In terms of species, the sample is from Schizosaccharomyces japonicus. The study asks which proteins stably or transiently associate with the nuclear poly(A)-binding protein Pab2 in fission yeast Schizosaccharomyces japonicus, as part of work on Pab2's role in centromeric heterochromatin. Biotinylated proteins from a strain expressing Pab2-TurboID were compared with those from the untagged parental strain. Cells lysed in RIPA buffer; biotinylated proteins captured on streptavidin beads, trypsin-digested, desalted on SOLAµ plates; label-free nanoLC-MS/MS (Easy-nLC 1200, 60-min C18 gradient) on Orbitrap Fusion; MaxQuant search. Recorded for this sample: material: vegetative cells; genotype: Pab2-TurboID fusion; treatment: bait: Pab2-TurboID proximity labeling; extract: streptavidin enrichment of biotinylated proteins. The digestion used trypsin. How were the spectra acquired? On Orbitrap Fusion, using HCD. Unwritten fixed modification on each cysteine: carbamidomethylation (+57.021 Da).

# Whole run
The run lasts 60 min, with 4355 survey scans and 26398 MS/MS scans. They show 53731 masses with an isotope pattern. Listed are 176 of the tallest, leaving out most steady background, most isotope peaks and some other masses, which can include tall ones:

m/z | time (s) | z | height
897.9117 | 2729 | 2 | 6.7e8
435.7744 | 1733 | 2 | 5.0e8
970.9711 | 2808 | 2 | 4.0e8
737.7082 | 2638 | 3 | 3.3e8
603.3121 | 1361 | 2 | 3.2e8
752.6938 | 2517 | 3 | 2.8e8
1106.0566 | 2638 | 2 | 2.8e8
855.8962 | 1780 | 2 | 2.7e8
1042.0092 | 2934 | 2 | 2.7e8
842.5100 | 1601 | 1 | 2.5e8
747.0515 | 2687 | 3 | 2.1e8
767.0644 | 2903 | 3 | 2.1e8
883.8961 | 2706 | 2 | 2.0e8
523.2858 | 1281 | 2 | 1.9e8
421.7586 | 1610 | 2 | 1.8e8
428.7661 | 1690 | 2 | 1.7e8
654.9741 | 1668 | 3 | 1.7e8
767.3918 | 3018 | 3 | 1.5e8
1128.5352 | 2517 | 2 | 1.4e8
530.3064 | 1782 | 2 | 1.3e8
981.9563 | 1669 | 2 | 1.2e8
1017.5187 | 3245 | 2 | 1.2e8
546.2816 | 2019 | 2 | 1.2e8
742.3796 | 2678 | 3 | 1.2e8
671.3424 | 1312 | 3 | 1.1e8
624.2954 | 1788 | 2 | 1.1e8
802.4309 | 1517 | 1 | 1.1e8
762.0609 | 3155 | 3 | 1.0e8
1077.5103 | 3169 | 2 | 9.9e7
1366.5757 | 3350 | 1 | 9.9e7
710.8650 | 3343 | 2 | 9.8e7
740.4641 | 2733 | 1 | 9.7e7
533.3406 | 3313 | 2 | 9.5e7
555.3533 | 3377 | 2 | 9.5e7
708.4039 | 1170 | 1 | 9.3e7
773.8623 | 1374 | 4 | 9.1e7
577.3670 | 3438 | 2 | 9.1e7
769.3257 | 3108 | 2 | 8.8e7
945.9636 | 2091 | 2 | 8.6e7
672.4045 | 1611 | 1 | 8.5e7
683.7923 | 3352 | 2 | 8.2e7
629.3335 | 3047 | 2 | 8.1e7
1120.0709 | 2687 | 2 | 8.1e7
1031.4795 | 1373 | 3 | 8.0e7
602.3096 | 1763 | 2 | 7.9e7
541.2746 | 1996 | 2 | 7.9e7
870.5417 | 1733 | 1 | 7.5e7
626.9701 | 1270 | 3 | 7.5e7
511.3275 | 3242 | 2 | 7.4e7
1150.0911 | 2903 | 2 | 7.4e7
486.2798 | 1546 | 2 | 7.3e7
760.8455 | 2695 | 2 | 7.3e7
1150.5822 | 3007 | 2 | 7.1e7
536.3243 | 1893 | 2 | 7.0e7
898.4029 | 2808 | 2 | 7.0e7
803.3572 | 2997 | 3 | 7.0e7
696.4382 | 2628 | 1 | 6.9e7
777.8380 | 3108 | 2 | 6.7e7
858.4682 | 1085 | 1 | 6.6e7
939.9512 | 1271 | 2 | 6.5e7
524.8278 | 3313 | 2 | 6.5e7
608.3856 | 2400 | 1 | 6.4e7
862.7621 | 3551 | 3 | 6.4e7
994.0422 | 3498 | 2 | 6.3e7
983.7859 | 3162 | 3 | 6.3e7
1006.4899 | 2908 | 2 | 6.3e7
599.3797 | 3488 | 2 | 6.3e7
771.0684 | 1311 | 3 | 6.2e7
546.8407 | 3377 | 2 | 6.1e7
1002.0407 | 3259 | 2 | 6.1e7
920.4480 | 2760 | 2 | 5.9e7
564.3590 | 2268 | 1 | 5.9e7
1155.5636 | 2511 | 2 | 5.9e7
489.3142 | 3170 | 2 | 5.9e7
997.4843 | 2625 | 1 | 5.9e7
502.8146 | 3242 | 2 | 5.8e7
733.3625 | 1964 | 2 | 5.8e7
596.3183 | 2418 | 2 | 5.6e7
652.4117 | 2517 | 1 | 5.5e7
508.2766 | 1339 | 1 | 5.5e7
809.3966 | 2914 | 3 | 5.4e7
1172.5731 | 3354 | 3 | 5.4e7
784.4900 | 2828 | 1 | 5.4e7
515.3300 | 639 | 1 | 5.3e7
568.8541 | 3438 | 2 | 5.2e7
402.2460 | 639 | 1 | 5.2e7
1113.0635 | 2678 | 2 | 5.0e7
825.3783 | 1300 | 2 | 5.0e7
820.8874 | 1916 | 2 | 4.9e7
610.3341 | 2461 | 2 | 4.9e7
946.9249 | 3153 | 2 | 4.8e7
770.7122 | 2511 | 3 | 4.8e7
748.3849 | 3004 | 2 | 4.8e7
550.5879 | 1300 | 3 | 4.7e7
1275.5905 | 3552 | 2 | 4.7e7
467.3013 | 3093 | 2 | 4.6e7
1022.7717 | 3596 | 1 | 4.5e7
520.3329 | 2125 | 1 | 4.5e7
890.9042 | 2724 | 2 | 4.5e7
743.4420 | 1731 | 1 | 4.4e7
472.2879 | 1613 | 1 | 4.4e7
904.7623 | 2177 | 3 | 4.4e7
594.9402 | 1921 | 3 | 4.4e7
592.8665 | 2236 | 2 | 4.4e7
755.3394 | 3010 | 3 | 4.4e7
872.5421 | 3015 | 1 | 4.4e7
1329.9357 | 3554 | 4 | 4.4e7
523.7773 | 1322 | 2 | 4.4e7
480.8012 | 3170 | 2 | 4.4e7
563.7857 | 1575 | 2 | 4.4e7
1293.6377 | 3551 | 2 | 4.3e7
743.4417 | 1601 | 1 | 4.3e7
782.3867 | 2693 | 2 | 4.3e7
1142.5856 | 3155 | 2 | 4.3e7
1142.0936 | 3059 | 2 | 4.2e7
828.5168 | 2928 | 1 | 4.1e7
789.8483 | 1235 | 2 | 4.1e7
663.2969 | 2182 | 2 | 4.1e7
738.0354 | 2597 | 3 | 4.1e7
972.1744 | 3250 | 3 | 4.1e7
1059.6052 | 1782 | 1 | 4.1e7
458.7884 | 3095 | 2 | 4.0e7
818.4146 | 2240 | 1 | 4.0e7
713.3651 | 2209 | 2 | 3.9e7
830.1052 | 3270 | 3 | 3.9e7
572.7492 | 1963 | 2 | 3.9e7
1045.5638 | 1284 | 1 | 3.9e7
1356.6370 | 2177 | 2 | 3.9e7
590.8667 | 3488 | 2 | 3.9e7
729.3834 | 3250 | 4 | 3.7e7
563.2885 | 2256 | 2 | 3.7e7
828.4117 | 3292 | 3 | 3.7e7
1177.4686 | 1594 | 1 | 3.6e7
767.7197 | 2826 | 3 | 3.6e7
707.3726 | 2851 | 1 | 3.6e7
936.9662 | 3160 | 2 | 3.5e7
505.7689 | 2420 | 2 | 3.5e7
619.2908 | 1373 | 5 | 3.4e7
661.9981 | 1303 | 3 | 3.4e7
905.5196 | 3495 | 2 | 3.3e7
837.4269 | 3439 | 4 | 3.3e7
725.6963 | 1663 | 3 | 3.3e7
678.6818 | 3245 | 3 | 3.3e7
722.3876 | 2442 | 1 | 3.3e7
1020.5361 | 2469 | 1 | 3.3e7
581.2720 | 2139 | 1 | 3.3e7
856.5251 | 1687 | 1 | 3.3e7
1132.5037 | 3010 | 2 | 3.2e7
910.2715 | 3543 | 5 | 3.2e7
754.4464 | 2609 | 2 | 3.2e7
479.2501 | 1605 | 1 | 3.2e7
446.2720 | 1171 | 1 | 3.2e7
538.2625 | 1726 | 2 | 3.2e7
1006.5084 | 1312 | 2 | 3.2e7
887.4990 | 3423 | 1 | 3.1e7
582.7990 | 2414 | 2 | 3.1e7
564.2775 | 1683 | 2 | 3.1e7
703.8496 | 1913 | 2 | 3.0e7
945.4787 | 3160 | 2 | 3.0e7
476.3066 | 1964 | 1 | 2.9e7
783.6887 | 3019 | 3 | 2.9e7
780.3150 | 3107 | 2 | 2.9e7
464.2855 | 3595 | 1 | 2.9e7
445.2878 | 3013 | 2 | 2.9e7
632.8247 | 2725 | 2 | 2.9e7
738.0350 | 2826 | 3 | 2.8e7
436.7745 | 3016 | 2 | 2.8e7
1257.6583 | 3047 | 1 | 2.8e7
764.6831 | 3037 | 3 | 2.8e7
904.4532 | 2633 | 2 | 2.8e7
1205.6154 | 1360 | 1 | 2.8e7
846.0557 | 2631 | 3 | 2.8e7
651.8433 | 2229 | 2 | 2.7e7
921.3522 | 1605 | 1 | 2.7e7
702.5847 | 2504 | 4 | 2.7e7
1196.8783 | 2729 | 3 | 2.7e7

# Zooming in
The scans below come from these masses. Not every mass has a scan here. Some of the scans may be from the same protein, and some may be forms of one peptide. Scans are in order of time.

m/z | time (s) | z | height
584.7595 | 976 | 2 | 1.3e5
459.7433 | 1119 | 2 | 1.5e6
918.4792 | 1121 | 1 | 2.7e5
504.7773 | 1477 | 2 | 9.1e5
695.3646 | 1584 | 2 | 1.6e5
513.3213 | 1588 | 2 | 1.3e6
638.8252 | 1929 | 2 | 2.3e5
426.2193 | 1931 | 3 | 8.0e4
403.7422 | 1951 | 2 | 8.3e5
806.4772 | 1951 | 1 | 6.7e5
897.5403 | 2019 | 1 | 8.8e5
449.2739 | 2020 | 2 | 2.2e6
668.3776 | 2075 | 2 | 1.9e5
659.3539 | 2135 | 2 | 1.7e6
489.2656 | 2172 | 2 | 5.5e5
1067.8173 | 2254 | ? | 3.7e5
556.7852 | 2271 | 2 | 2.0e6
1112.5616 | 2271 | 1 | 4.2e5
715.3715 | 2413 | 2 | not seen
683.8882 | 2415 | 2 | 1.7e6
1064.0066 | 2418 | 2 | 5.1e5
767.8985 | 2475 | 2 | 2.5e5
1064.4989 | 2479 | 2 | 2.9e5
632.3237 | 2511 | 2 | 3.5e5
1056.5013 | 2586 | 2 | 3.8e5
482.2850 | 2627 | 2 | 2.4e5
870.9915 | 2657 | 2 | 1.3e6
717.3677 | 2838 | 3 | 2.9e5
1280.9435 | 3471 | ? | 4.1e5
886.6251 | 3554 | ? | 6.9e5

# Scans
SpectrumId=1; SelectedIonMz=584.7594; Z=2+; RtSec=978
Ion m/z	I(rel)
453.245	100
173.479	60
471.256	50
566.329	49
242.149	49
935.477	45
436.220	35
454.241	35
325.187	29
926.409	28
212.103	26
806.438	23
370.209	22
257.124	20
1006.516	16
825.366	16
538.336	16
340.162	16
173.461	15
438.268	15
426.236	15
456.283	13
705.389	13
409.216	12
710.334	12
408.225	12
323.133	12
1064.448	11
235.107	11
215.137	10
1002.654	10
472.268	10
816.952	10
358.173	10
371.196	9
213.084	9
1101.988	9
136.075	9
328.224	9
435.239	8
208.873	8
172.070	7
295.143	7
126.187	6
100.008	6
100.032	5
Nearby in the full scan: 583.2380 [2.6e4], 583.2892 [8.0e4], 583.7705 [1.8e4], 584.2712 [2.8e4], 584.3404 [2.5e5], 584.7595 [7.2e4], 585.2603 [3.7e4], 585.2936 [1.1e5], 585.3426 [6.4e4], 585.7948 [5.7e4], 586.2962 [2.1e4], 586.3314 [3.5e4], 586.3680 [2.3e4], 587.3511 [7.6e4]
Sequences that fit:
1. NGATDFDATEK - 0.90
Protein: SP-L1 (rpl302, B6K0Q3)
Explained peaks:
- 710.334: y6
- 825.366: y7
- 926.409: y8
- 172.070: b2
Probably co-isolated: YAETTQSITR, 2+, precursor 585.29. Ions: b2 235.107, y6 705.389, y7 806.438, y8 935.477, y9 1006.516

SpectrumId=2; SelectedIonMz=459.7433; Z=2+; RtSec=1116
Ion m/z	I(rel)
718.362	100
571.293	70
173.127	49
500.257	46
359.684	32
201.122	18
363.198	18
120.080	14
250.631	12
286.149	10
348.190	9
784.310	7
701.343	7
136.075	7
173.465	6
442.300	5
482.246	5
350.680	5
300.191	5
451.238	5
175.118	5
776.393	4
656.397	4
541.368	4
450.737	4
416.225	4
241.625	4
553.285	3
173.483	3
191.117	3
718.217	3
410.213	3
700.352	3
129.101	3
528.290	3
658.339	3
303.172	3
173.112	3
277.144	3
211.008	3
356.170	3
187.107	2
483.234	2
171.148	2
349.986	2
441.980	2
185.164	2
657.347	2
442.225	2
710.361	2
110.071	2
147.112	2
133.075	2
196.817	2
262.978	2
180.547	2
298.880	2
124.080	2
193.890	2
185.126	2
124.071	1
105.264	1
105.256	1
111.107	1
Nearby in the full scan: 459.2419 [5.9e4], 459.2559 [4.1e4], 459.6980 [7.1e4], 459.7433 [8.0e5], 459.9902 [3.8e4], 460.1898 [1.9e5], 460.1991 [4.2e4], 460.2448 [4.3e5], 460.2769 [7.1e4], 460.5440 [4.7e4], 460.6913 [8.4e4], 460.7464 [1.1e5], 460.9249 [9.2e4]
Sequences that fit:
1. SLFAHTSR - 0.99
Protein: SP-L1 (rpl302, B6K0Q3)
Explained peaks:
- 175.118: y1
- 363.198: y3
- 500.257: y4
- 250.631: y4^2+
- 571.293: y5
- 286.149: y5^2+
- 718.362: y6
- 359.684: y6^2+
- 416.225: y7^2+
- 201.122: b2
- 348.190: b3
- 482.246: y4-18
- 483.234: y4-17
- 241.625: y4-18^2+
- 553.285: y5-18
- 277.144: y5-18^2+
- 700.352: y6-18
- 350.680: y6-18^2+
- 173.127: a2
- 450.737: p-18^2+
- 356.170: int. FAH
- 110.071: imm(H)
- 120.080: imm(F)

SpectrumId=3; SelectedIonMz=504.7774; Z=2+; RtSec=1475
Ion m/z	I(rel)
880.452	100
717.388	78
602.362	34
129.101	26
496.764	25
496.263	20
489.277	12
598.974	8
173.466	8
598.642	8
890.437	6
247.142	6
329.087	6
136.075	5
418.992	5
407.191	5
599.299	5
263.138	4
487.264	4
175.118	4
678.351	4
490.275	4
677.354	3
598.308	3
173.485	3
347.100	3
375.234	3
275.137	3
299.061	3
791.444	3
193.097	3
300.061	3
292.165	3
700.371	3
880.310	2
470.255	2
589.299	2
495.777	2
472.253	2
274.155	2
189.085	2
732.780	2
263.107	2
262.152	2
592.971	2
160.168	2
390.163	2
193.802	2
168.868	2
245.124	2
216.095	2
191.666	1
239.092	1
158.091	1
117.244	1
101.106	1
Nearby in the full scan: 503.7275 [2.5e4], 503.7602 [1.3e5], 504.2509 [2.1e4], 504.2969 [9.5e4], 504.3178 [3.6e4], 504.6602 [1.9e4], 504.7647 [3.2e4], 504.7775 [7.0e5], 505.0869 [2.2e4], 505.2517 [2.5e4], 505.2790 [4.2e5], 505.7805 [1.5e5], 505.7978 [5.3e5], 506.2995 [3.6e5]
Sequences that fit:
1. KYDLNISR - 0.99
Protein: 40S ribosomal protein S29 (rps29, B6K3R3)
Explained peaks:
- 175.118: y1
- 262.152: y2
- 375.234: y3
- 489.277: y4
- 602.362: y5
- 717.388: y6
- 880.452: y7
- 292.165: b2
- 407.191: b3
- 158.091: y1-17
- 245.124: y2-17
- 472.253: y4-17
- 274.155: b2-18
- 275.137: b2-17
- 390.163: b3-17
- 101.106: a1
- 496.263: p-17^2+
- 136.075: imm(Y)

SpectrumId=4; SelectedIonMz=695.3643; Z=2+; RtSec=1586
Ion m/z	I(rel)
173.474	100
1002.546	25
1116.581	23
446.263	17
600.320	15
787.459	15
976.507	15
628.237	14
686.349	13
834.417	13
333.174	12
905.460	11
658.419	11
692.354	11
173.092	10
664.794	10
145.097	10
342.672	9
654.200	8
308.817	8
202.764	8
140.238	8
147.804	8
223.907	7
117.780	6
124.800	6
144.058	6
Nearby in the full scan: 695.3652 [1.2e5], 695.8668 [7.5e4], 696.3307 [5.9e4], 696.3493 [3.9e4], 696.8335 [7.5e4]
Sequences that fit:
1. TATNSQEIVLEGK - 0.99
Protein: SYO1-like TPR repeats domain-containing protein (syo2, B6JYF9)
Explained peaks:
- 333.174: y3
- 446.263: y4
- 658.419: y6
- 787.459: y7
- 1002.546: y9
- 1116.581: y10
- 173.092: b2
- 600.320: y11-18^2+
- 145.097: a2
- 686.349: p-18^2+

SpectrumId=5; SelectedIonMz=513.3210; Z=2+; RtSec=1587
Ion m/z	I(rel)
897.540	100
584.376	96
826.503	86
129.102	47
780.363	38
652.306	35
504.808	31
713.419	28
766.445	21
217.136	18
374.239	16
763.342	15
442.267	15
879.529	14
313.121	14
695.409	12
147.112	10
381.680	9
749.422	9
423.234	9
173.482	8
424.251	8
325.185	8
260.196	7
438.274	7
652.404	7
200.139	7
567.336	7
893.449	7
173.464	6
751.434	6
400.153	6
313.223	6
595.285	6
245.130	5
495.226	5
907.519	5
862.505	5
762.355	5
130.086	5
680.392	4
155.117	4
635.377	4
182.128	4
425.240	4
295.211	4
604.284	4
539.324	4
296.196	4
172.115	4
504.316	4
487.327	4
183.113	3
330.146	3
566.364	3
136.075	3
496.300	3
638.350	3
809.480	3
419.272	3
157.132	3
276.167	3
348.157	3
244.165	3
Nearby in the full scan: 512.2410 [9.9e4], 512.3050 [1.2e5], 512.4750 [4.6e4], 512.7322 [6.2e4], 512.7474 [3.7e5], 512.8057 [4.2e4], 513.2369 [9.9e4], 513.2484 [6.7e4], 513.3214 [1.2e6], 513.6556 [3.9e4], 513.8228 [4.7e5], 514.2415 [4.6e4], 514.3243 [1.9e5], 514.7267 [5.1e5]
Sequences that fit:
1. KALEPINLK - 0.99
Protein: SP-L1 (rpl302, B6K0Q3)
Explained peaks:
- 147.112: y1
- 260.196: y2
- 374.239: y3
- 487.327: y4
- 244.165: y4^2+
- 584.376: y5
- 713.419: y6
- 826.503: y7
- 897.540: y8
- 200.139: b2
- 313.223: b3
- 442.267: b4
- 539.324: b5
- 652.404: b6
- 766.445: b7
- 879.529: b8
- 129.102: y1-18
- 130.086: y1-17
- 695.409: y6-18
- 809.480: y7-17
- 182.128: b2-18
- 183.113: b2-17
- 295.211: b3-18
- 296.196: b3-17
- 424.251: b4-18
- 425.240: b4-17
- 635.377: b6-17
- 749.422: b7-17
- 862.505: b8-17
- 504.316: p-18^2+
- 504.808: p-17^2+
- 325.185: int. PIN
- 438.274: int. PINL

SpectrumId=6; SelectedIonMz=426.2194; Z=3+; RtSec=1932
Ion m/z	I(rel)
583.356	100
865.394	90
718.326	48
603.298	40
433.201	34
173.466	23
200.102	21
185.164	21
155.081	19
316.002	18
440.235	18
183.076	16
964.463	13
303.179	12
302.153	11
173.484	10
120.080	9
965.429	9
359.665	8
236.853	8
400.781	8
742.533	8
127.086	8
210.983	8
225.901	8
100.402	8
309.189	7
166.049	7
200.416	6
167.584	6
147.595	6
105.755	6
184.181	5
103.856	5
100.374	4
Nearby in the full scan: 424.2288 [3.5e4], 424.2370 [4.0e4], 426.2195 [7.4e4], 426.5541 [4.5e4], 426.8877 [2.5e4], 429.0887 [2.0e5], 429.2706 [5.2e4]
Sequences that fit:
1. AQLVFDYHQR - 0.99
Protein: Adenylosuccinate synthetase (SJAG_00044, B6JUV1)
Explained peaks:
- 303.179: y2
- 440.235: y3
- 603.298: y4
- 302.153: y4^2+
- 718.326: y5
- 359.665: y5^2+
- 865.394: y6
- 433.201: y6^2+
- 964.463: y7
- 200.102: b2
- 183.076: b2-17
- 120.080: imm(F)

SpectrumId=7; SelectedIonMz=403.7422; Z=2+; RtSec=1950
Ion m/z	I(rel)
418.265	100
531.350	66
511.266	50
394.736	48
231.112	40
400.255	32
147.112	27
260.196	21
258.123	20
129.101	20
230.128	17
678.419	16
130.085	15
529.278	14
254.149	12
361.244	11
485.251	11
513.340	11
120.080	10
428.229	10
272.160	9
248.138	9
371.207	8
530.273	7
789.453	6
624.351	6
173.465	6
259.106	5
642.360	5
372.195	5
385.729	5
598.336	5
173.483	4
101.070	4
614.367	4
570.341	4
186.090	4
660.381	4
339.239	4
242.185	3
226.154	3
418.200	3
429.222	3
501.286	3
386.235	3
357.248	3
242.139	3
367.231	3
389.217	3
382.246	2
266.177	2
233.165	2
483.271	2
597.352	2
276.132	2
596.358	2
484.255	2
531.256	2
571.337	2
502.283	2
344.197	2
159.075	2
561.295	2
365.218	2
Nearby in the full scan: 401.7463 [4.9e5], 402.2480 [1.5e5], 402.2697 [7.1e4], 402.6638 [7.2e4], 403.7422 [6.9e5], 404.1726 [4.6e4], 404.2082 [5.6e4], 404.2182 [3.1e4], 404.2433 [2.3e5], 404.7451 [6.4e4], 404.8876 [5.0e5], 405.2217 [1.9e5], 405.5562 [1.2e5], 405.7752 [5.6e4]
Sequences that fit:
1. QFLGTLK - 0.99
Protein: SP-L1 (rpl302, B6K0Q3)
Explained peaks:
- 147.112: y1
- 260.196: y2
- 361.244: y3
- 418.265: y4
- 531.350: y5
- 266.177: y5^2+
- 678.419: y6
- 276.132: b2
- 389.217: b3
- 660.381: b6
- 129.101: y1-18
- 130.085: y1-17
- 242.185: y2-18
- 400.255: y4-18
- 513.340: y5-18
- 258.123: b2-18
- 259.106: b2-17
- 371.207: b3-18
- 372.195: b3-17
- 428.229: b4-18
- 529.278: b5-18
- 642.360: b6-18
- 101.070: a1
- 248.138: a2
- 394.736: p-18^2+
- 159.075: int. GT
- 254.149: int. LGT-18
- 272.160: int. LGT
- 120.080: imm(F)

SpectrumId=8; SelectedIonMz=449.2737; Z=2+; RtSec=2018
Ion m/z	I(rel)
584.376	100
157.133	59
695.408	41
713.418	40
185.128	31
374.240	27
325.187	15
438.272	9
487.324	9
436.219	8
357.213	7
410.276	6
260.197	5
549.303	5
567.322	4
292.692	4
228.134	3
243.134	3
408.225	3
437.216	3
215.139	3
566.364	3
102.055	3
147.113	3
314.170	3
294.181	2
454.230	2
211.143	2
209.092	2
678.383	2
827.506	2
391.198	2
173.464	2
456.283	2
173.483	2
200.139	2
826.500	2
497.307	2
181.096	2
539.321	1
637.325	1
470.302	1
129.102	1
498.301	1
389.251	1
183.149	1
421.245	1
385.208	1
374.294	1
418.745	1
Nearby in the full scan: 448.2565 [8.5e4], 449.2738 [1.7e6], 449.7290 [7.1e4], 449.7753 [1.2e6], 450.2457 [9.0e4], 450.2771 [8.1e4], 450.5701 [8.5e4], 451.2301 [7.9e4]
Against scan 5, the neutral mass is about 128.09 Da lighter. Shared peaks include scan 5's y1, y2, y3, y4, y5, y6 and y7. Moved by the same mass: scan 5's b3 to 185.128 (b2 here), b4 to 314.170 (b3 here).
Sequences that fit:
1. ALEPINLK - 0.99
Protein: SP-L1 (rpl302, B6K0Q3)
Explained peaks:
- 147.113: y1
- 260.197: y2
- 374.240: y3
- 487.324: y4
- 584.376: y5
- 292.692: y5^2+
- 713.418: y6
- 357.213: y6^2+
- 826.500: y7
- 185.128: b2
- 314.170: b3
- 129.102: y1-18
- 470.302: y4-17
- 695.408: y6-18
- 157.133: a2
- 183.149: int. PI-28
- 200.139: int. IN-28
- 211.143: int. PI
- 215.139: int. LE-28
- 228.134: int. IN
- 243.134: int. LE
- 325.187: int. PIN
- 438.272: int. PINL
- 454.230: int. EPIN
- 102.055: imm(E)

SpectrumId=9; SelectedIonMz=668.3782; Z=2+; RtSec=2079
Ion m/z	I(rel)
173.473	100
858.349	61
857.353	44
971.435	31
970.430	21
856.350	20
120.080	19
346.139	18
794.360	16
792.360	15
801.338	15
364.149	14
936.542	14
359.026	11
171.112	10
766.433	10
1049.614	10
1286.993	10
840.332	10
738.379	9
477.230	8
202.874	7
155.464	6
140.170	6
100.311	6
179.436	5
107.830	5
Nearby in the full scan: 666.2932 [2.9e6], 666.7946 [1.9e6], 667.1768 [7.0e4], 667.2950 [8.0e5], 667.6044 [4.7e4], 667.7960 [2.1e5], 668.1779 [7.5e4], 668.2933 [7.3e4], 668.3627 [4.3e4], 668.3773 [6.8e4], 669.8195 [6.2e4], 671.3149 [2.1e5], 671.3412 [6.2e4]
Sequences that fit:
1. TAGGIGINIHNIR - 0.90
Protein: Ribonucleoside-diphosphate reductase (cdc22, B6K7F6)
Explained peaks:
- 766.433: y6
- 936.542: y8
- 1049.614: y9

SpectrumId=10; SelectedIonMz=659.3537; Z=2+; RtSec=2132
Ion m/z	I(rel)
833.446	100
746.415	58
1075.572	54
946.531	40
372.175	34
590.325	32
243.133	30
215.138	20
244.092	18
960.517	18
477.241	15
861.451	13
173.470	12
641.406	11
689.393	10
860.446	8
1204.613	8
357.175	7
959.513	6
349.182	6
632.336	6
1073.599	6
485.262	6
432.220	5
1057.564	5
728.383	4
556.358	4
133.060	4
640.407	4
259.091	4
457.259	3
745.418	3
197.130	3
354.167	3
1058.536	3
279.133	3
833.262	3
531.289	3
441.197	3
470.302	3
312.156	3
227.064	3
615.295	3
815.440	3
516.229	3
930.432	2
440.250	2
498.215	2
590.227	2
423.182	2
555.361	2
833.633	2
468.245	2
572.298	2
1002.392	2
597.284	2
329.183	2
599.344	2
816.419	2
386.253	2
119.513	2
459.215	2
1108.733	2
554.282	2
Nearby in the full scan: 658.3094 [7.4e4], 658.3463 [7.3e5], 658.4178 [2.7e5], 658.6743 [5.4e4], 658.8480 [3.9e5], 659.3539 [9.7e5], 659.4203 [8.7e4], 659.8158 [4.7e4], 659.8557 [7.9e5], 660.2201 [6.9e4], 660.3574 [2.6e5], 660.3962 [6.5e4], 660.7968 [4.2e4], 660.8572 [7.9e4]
Sequences that fit:
1. IEELSGVIQSSR - 0.99
Protein: 60S ribosomal protein L36 (rpl36a, B6K1L0)
Explained peaks:
- 349.182: y3
- 477.241: y4
- 590.325: y5
- 689.393: y6
- 746.415: y7
- 833.446: y8
- 946.531: y9
- 1075.572: y10
- 1204.613: y11
- 243.133: b2
- 372.175: b3
- 485.262: b4
- 572.298: b5
- 728.383: b7
- 815.440: y8-18
- 816.419: y8-17
- 1057.564: y10-18
- 354.167: b3-18
- 554.282: b5-18
- 215.138: a2
- 259.091: int. EE
- 329.183: int. IQS

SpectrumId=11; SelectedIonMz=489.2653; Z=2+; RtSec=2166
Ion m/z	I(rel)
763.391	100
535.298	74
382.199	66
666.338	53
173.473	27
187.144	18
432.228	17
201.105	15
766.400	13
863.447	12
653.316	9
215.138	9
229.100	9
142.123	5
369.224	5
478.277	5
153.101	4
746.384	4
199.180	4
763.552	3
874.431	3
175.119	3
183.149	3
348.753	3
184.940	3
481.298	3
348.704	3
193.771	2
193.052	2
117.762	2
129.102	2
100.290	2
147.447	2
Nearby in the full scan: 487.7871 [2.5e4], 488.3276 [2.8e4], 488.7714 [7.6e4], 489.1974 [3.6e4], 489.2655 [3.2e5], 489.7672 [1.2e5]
Sequences that fit:
1. ITPMGGFVR - 0.99
Protein: SP-L1 (rpl302, B6K0Q3)
Explained peaks:
- 175.119: y1
- 478.277: y4
- 535.298: y5
- 666.338: y6
- 763.391: y7
- 382.199: y7^2+
- 215.138: b2
- 187.144: a2
- 201.105: int. PM-28
- 229.100: int. PM

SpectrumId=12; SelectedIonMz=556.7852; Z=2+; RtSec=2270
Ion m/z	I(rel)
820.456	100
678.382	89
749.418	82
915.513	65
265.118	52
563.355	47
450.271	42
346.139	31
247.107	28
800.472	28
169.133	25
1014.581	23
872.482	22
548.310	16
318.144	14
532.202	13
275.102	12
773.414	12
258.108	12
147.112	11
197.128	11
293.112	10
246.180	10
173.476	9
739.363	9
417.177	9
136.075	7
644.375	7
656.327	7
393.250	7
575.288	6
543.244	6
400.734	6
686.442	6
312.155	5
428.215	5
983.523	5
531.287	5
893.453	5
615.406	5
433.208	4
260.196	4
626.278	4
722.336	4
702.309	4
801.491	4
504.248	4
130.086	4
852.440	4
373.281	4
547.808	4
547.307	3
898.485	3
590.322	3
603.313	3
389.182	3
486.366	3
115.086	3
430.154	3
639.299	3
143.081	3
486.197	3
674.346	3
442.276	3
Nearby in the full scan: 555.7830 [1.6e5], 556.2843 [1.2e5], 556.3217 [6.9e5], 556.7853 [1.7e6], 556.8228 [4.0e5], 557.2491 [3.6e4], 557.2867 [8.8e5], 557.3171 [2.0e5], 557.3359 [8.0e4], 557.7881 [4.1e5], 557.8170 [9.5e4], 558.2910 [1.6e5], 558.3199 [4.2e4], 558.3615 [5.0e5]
Sequences that fit:
1. EYAADIGFVK - 0.99
Protein: 40S ribosomal protein S29 (rps29, B6K3R3)
Explained peaks:
- 147.112: y1
- 246.180: y2
- 393.250: y3
- 450.271: y4
- 563.355: y5
- 678.382: y6
- 749.418: y7
- 820.456: y8
- 983.523: y9
- 293.112: b2
- 130.086: y1-17
- 275.102: b2-18
- 346.139: b3-18
- 417.177: b4-18
- 532.202: b5-18
- 702.309: b7-18
- 265.118: a2
- 115.086: int. AA-28
- 143.081: int. AA
- 258.108: int. AAD
- 433.208: int. DIGF
- 136.075: imm(Y)

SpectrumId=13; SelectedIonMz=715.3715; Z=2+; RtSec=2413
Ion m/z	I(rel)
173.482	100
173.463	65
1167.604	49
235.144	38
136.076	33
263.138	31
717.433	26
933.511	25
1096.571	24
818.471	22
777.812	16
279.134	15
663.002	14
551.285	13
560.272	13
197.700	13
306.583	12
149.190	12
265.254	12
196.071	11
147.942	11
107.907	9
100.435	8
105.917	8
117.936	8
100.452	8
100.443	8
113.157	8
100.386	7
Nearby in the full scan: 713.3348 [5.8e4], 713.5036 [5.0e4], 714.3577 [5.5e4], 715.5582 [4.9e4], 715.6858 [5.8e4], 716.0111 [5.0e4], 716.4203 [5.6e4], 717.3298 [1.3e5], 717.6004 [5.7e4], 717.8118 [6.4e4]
Sequences that fit:
1. VYAYDTPVFVQK - 0.90
Protein: SYO1-like TPR repeats domain-containing protein (syo2, B6JYF9)
Explained peaks:
- 717.433: y6
- 818.471: y7
- 933.511: y8
- 1096.571: y9
- 1167.604: y10
- 263.138: b2
- 235.144: a2
- 136.076: imm(Y)

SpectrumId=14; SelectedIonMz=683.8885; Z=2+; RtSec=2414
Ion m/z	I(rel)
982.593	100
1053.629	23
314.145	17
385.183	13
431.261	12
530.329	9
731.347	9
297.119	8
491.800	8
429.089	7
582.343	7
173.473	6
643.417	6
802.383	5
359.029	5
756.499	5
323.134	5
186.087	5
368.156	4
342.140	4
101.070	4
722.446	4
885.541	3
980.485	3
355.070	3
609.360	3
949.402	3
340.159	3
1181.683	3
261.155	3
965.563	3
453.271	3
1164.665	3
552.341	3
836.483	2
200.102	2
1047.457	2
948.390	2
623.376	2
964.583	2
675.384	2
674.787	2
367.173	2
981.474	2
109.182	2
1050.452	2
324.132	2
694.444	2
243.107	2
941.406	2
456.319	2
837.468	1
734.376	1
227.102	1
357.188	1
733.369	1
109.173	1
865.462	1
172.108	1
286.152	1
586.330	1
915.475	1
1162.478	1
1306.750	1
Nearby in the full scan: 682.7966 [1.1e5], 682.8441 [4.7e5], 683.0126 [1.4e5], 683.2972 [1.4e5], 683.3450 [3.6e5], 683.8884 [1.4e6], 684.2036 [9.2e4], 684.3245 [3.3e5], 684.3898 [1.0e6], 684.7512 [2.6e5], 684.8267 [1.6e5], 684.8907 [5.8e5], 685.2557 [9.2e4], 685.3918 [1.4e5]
Sequences that fit:
1. ANQAPELIVGLNK - 0.99
Protein: 60S ribosomal protein L36 (rpl36a, B6K1L0)
Explained peaks:
- 261.155: y2
- 431.261: y4
- 530.329: y5
- 643.417: y6
- 756.499: y7
- 885.541: y8
- 982.593: y9
- 491.800: y9^2+
- 1053.629: y10
- 1181.683: y11
- 186.087: b2
- 314.145: b3
- 385.183: b4
- 964.583: y9-18
- 965.563: y9-17
- 1164.665: y11-17
- 582.343: y11-18^2+
- 297.119: b3-17
- 367.173: b4-18
- 368.156: b4-17
- 286.152: a3
- 357.188: a4
- 172.108: int. QA-28
- 200.102: int. QA
- 227.102: int. PE
- 243.107: int. NQ
- 453.271: int. PELI
- 552.341: int. PELIV
- 609.360: int. PELIVG
- 101.070: imm(Q)

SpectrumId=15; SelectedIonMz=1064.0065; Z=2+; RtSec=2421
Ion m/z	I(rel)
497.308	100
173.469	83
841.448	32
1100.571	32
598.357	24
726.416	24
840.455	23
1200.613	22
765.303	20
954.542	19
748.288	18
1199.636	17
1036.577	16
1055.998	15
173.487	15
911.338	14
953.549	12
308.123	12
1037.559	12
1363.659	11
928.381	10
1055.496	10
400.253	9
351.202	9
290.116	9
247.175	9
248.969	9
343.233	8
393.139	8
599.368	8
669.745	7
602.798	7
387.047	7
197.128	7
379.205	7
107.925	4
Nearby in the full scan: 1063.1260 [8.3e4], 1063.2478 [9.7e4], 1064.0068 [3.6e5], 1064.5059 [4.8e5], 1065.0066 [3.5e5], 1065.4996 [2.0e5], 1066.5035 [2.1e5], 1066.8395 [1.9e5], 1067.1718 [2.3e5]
Sequences that fit:
1. YGSVENDYVM(ox)LNGATPGPVK - 0.99
Protein: SP-L1 (rpl302, B6K0Q3)
Explained peaks:
- 343.233: y3
- 400.253: y4
- 497.308: y5
- 598.357: y6
- 726.416: y8
- 840.455: y9
- 953.549: y10
- 1100.571: y11
- 1199.636: y12
- 308.123: b3
- 765.303: b7
- 928.381: b8
- 1036.577: y11-64
- 290.116: b3-18
- 748.288: b7-17
- 911.338: b8-17
- 1055.496: p-17^2+
- 197.128: int. PV
- 351.202: int. PGPV
- 393.139: int. NDY
- 1055.998: p-17^2+ isotope

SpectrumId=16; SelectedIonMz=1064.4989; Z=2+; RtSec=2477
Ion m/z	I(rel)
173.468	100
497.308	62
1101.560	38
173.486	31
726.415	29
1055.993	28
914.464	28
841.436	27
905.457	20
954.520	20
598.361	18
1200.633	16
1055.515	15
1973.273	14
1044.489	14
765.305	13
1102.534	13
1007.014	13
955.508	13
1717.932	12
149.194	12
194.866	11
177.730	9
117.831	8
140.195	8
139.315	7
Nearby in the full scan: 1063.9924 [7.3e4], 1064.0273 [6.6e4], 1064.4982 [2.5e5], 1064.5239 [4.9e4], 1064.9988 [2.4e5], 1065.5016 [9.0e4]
Relative to scan 15, this peptide measures about 0.98 Da heavier. Shared peaks include that scan's b7, y5, y6 and y8. Shifted by that mass: scan 15's y9 to 841.436, y10 to 954.520, y11 to 1101.560, y12 to 1200.633.
Sequences that fit:
1. YGSVENDYVM(ox)LN(deam)GATPGPVK - 0.90
Protein: SP-L1 (rpl302, B6K0Q3)
Explained peaks:
- 497.308: y5
- 598.361: y6
- 726.415: y8
- 841.436: y9
- 954.520: y10
- 1101.560: y11
- 1200.633: y12
- 765.305: b7
- 1055.993: p-17^2+

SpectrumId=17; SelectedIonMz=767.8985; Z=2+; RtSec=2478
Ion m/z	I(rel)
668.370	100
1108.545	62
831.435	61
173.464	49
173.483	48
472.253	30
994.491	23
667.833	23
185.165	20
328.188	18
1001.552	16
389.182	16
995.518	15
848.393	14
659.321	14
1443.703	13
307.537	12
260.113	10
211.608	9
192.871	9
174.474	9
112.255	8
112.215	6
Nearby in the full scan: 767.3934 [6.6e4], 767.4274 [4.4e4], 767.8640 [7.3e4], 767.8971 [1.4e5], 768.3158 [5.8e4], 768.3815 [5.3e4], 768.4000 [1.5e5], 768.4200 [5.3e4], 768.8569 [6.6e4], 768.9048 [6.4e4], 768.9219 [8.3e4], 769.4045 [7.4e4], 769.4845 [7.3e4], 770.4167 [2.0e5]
Sequences that fit:
1. VIDVNYYPVPEAR - 0.99
Protein: Ribonucleoside-diphosphate reductase (cdc22, B6K7F6)
Explained peaks:
- 472.253: y4
- 668.370: y6
- 831.435: y7
- 994.491: y8
- 1108.545: y9
- 328.188: b3
- 185.165: a2

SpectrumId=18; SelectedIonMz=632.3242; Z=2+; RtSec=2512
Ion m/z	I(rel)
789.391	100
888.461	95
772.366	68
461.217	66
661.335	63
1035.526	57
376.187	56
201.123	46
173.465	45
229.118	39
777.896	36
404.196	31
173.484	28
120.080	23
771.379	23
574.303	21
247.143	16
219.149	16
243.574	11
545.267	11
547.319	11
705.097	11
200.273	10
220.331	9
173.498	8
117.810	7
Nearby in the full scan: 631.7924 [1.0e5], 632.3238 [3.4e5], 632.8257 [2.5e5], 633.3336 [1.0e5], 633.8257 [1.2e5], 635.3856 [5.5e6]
Sequences that fit:
1. DLFVQSIGPCK - 0.99
Protein: RNA binding protein Mlo3 (mlo3, B6JYQ2)
Explained peaks:
- 404.196: y3
- 461.217: y4
- 574.303: y5
- 661.335: y6
- 789.391: y7
- 888.461: y8
- 1035.526: y9
- 229.118: b2
- 376.187: b3
- 771.379: y7-18
- 772.366: y7-17
- 201.123: a2
- 219.149: int. FV-28
- 247.143: int. FV
- 120.080: imm(F)

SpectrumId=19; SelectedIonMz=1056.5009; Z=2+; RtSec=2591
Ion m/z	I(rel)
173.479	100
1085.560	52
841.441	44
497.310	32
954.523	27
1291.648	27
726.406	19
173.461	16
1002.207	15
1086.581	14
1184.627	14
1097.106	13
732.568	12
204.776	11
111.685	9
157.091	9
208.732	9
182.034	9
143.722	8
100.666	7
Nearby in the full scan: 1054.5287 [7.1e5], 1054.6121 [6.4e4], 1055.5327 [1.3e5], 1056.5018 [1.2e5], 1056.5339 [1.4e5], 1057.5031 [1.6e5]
Relative to scan 16, this peptide measures about 16.00 Da lighter. Shared peaks include scan 16's y5, y8, y9 and y10. Moved by the same mass: scan 16's y11 to 1085.560, y12 to 1184.627.
Sequences that fit:
1. YGSVENDYVMLN(deam)GATPGPVK - 0.90
Protein: SP-L1 (rpl302, B6K0Q3)
Explained peaks:
- 497.310: y5
- 726.406: y8
- 841.441: y9
- 954.523: y10
- 1085.560: y11
- 1184.627: y12

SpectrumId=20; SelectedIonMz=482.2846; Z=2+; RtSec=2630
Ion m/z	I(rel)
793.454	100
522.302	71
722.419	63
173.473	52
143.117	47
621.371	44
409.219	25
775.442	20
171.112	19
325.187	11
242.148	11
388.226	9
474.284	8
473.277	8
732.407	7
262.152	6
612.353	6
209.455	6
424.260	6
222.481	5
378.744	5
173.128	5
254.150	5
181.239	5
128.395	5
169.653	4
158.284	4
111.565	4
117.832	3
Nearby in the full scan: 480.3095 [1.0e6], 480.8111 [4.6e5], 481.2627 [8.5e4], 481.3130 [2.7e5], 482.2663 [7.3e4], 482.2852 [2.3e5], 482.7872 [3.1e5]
Sequences that fit:
1. GIATVIFSR - 0.99
Protein: RNA binding protein Mlo3 (mlo3, B6JYQ2)
Explained peaks:
- 262.152: y2
- 409.219: y3
- 522.302: y4
- 621.371: y5
- 722.419: y6
- 793.454: y7
- 171.112: b2
- 242.148: b3
- 775.442: y7-18
- 388.226: y7-18^2+
- 325.187: b4-18
- 143.117: a2
- 473.277: p-18^2+

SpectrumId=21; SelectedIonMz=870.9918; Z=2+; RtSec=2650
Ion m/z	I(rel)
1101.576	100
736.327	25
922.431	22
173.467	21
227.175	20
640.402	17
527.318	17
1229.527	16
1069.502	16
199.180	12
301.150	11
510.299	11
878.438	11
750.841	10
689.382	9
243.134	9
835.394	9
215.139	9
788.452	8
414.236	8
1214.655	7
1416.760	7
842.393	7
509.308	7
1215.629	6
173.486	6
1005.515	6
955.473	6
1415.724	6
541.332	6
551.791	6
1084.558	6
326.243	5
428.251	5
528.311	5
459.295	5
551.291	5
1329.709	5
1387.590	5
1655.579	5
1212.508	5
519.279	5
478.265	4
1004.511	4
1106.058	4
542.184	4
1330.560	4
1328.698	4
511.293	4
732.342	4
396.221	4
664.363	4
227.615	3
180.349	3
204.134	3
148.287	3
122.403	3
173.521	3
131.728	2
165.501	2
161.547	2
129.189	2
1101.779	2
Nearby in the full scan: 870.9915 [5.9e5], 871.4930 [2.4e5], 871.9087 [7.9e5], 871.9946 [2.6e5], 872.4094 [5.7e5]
Sequences that fit:
1. IIVSNLPTDVTEAQIK - 0.99
Protein: RNA binding protein Mlo3 (mlo3, B6JYQ2)
Explained peaks:
- 459.295: y4
- 689.382: y6
- 788.452: y7
- 1004.511: y9
- 1101.576: y10
- 551.291: y10^2+
- 1214.655: y11
- 1328.698: y12
- 1415.724: y13
- 227.175: b2
- 326.243: b3
- 527.318: b5
- 640.402: b6
- 1084.558: y10-17
- 509.308: b5-18
- 510.299: b5-17
- 199.180: a2
- 301.150: int. VSN
- 414.236: int. IVSN
- 551.791: y10^2+ isotope
- 1329.709: y12 isotope
Probably co-isolated: EILGTCFSVGCTVDGK, 2+, precursor 871.91. Ions: y2 204.134, b2 243.134, y5 519.279, y7 736.327, y8 835.394, y9 922.431, y11 1229.527, y13 1387.590

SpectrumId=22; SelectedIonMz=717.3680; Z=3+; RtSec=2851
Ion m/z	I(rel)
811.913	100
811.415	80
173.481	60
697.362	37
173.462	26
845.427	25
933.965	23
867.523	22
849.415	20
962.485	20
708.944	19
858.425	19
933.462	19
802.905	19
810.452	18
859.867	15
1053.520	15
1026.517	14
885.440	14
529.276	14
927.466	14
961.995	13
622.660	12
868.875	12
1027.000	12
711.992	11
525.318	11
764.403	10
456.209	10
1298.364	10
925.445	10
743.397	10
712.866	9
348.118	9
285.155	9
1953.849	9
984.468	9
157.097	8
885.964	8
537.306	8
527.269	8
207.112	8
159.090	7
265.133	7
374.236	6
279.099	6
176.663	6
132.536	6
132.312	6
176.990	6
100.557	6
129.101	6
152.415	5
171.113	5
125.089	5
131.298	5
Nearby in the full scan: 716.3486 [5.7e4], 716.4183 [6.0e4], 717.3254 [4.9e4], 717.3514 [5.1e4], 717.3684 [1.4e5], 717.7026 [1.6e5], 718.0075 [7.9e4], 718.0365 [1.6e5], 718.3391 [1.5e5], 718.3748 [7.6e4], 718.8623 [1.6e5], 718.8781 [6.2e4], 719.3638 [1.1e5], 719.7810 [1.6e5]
Sequences that fit:
1. VGAGPFPTEQLNEIGDHLQK - 0.90
Protein: Adenylosuccinate synthetase (SJAG_00044, B6JUV1)
Explained peaks:
- 525.318: y4
- 697.362: y6
- 810.452: y7
- 1053.520: y9
- 527.269: y9^2+
- 811.415: y14^2+
- 933.462: y16^2+
- 961.995: y17^2+
- 157.097: b2
- 285.155: b4
- 529.276: b6
- 984.468: b10
- 802.905: y14-17^2+
- 129.101: a2
- 456.209: int. PTEQ
- 811.913: y14^2+ isotope
- 933.965: y16^2+ isotope

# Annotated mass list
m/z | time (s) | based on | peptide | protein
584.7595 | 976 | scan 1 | NGATDFDATEK | rpl302
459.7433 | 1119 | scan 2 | SLFAHTSR | rpl302
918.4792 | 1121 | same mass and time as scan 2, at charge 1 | SLFAHTSR | rpl302
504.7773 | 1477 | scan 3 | KYDLNISR | rps29
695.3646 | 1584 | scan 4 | TATNSQEIVLEGK | syo2
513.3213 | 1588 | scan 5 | KALEPINLK | rpl302
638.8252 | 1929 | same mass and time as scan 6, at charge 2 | AQLVFDYHQR | SJAG_00044
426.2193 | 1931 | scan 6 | AQLVFDYHQR | SJAG_00044
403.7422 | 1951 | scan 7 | QFLGTLK | rpl302
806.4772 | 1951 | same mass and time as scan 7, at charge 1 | QFLGTLK | rpl302
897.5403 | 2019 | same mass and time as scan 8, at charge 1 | ALEPINLK | rpl302
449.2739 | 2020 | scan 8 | ALEPINLK | rpl302
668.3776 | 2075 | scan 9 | TAGGIGINIHNIR | cdc22
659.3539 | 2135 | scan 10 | IEELSGVIQSSR | rpl36a
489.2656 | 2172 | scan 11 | ITPMGGFVR | rpl302
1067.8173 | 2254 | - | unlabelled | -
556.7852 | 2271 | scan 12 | EYAADIGFVK | rps29
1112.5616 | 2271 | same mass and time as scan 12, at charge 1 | EYAADIGFVK | rps29
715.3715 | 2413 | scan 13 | VYAYDTPVFVQK | syo2
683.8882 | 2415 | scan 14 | ANQAPELIVGLNK | rpl36a
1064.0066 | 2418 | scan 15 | YGSVENDYVM(ox)LNGATPGPVK | rpl302
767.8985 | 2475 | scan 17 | VIDVNYYPVPEAR | cdc22
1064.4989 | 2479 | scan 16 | YGSVENDYVM(ox)LN(deam)GATPGPVK | rpl302
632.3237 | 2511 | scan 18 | DLFVQSIGPCK | mlo3
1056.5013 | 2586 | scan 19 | YGSVENDYVMLN(deam)GATPGPVK | rpl302
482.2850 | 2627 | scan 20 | GIATVIFSR | mlo3
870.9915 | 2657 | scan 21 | IIVSNLPTDVTEAQIK | mlo3
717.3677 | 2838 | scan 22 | VGAGPFPTEQLNEIGDHLQK | SJAG_00044
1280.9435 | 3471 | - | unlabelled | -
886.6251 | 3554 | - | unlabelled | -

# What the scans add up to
- Scans 1, 2, 5, 7, 8, 11, 15, 16 and 19: 7 peptides of SP-L1 (rpl302, B6K0Q3). These scans cover residues 293-303, 501-529, 537-553 and 574-580 of its 584 residues.
- Scans 3 and 12: 2 peptides of 40S ribosomal protein S29 (rps29, B6K3R3). These scans cover residues 33-40 and 45-54 of its 56 residues.
- Scans 4 and 13: 2 peptides of SYO1-like TPR repeats domain-containing protein (syo2, B6JYF9). These scans cover residues 22-34 and 592-603 of its 654 residues.
- Scans 6 and 22: 2 peptides of Adenylosuccinate synthetase (SJAG_00044, B6JUV1). These scans cover residues 116-125 and 282-301 of its 434 residues.
- Scans 9 and 17: 2 peptides of Ribonucleoside-diphosphate reductase (cdc22, B6K7F6). These scans cover residues 254-266 and 489-501 of its 834 residues.
- Scans 10 and 14: 2 peptides of 60S ribosomal protein L36 (rpl36a, B6K1L0). These scans cover residues 2-14 and 88-99 of its 102 residues.
- Scans 18, 20 and 21: 3 peptides of RNA binding protein Mlo3 (mlo3, B6JYQ2). These scans cover residues 55-81 and 95-103 of its 205 residues.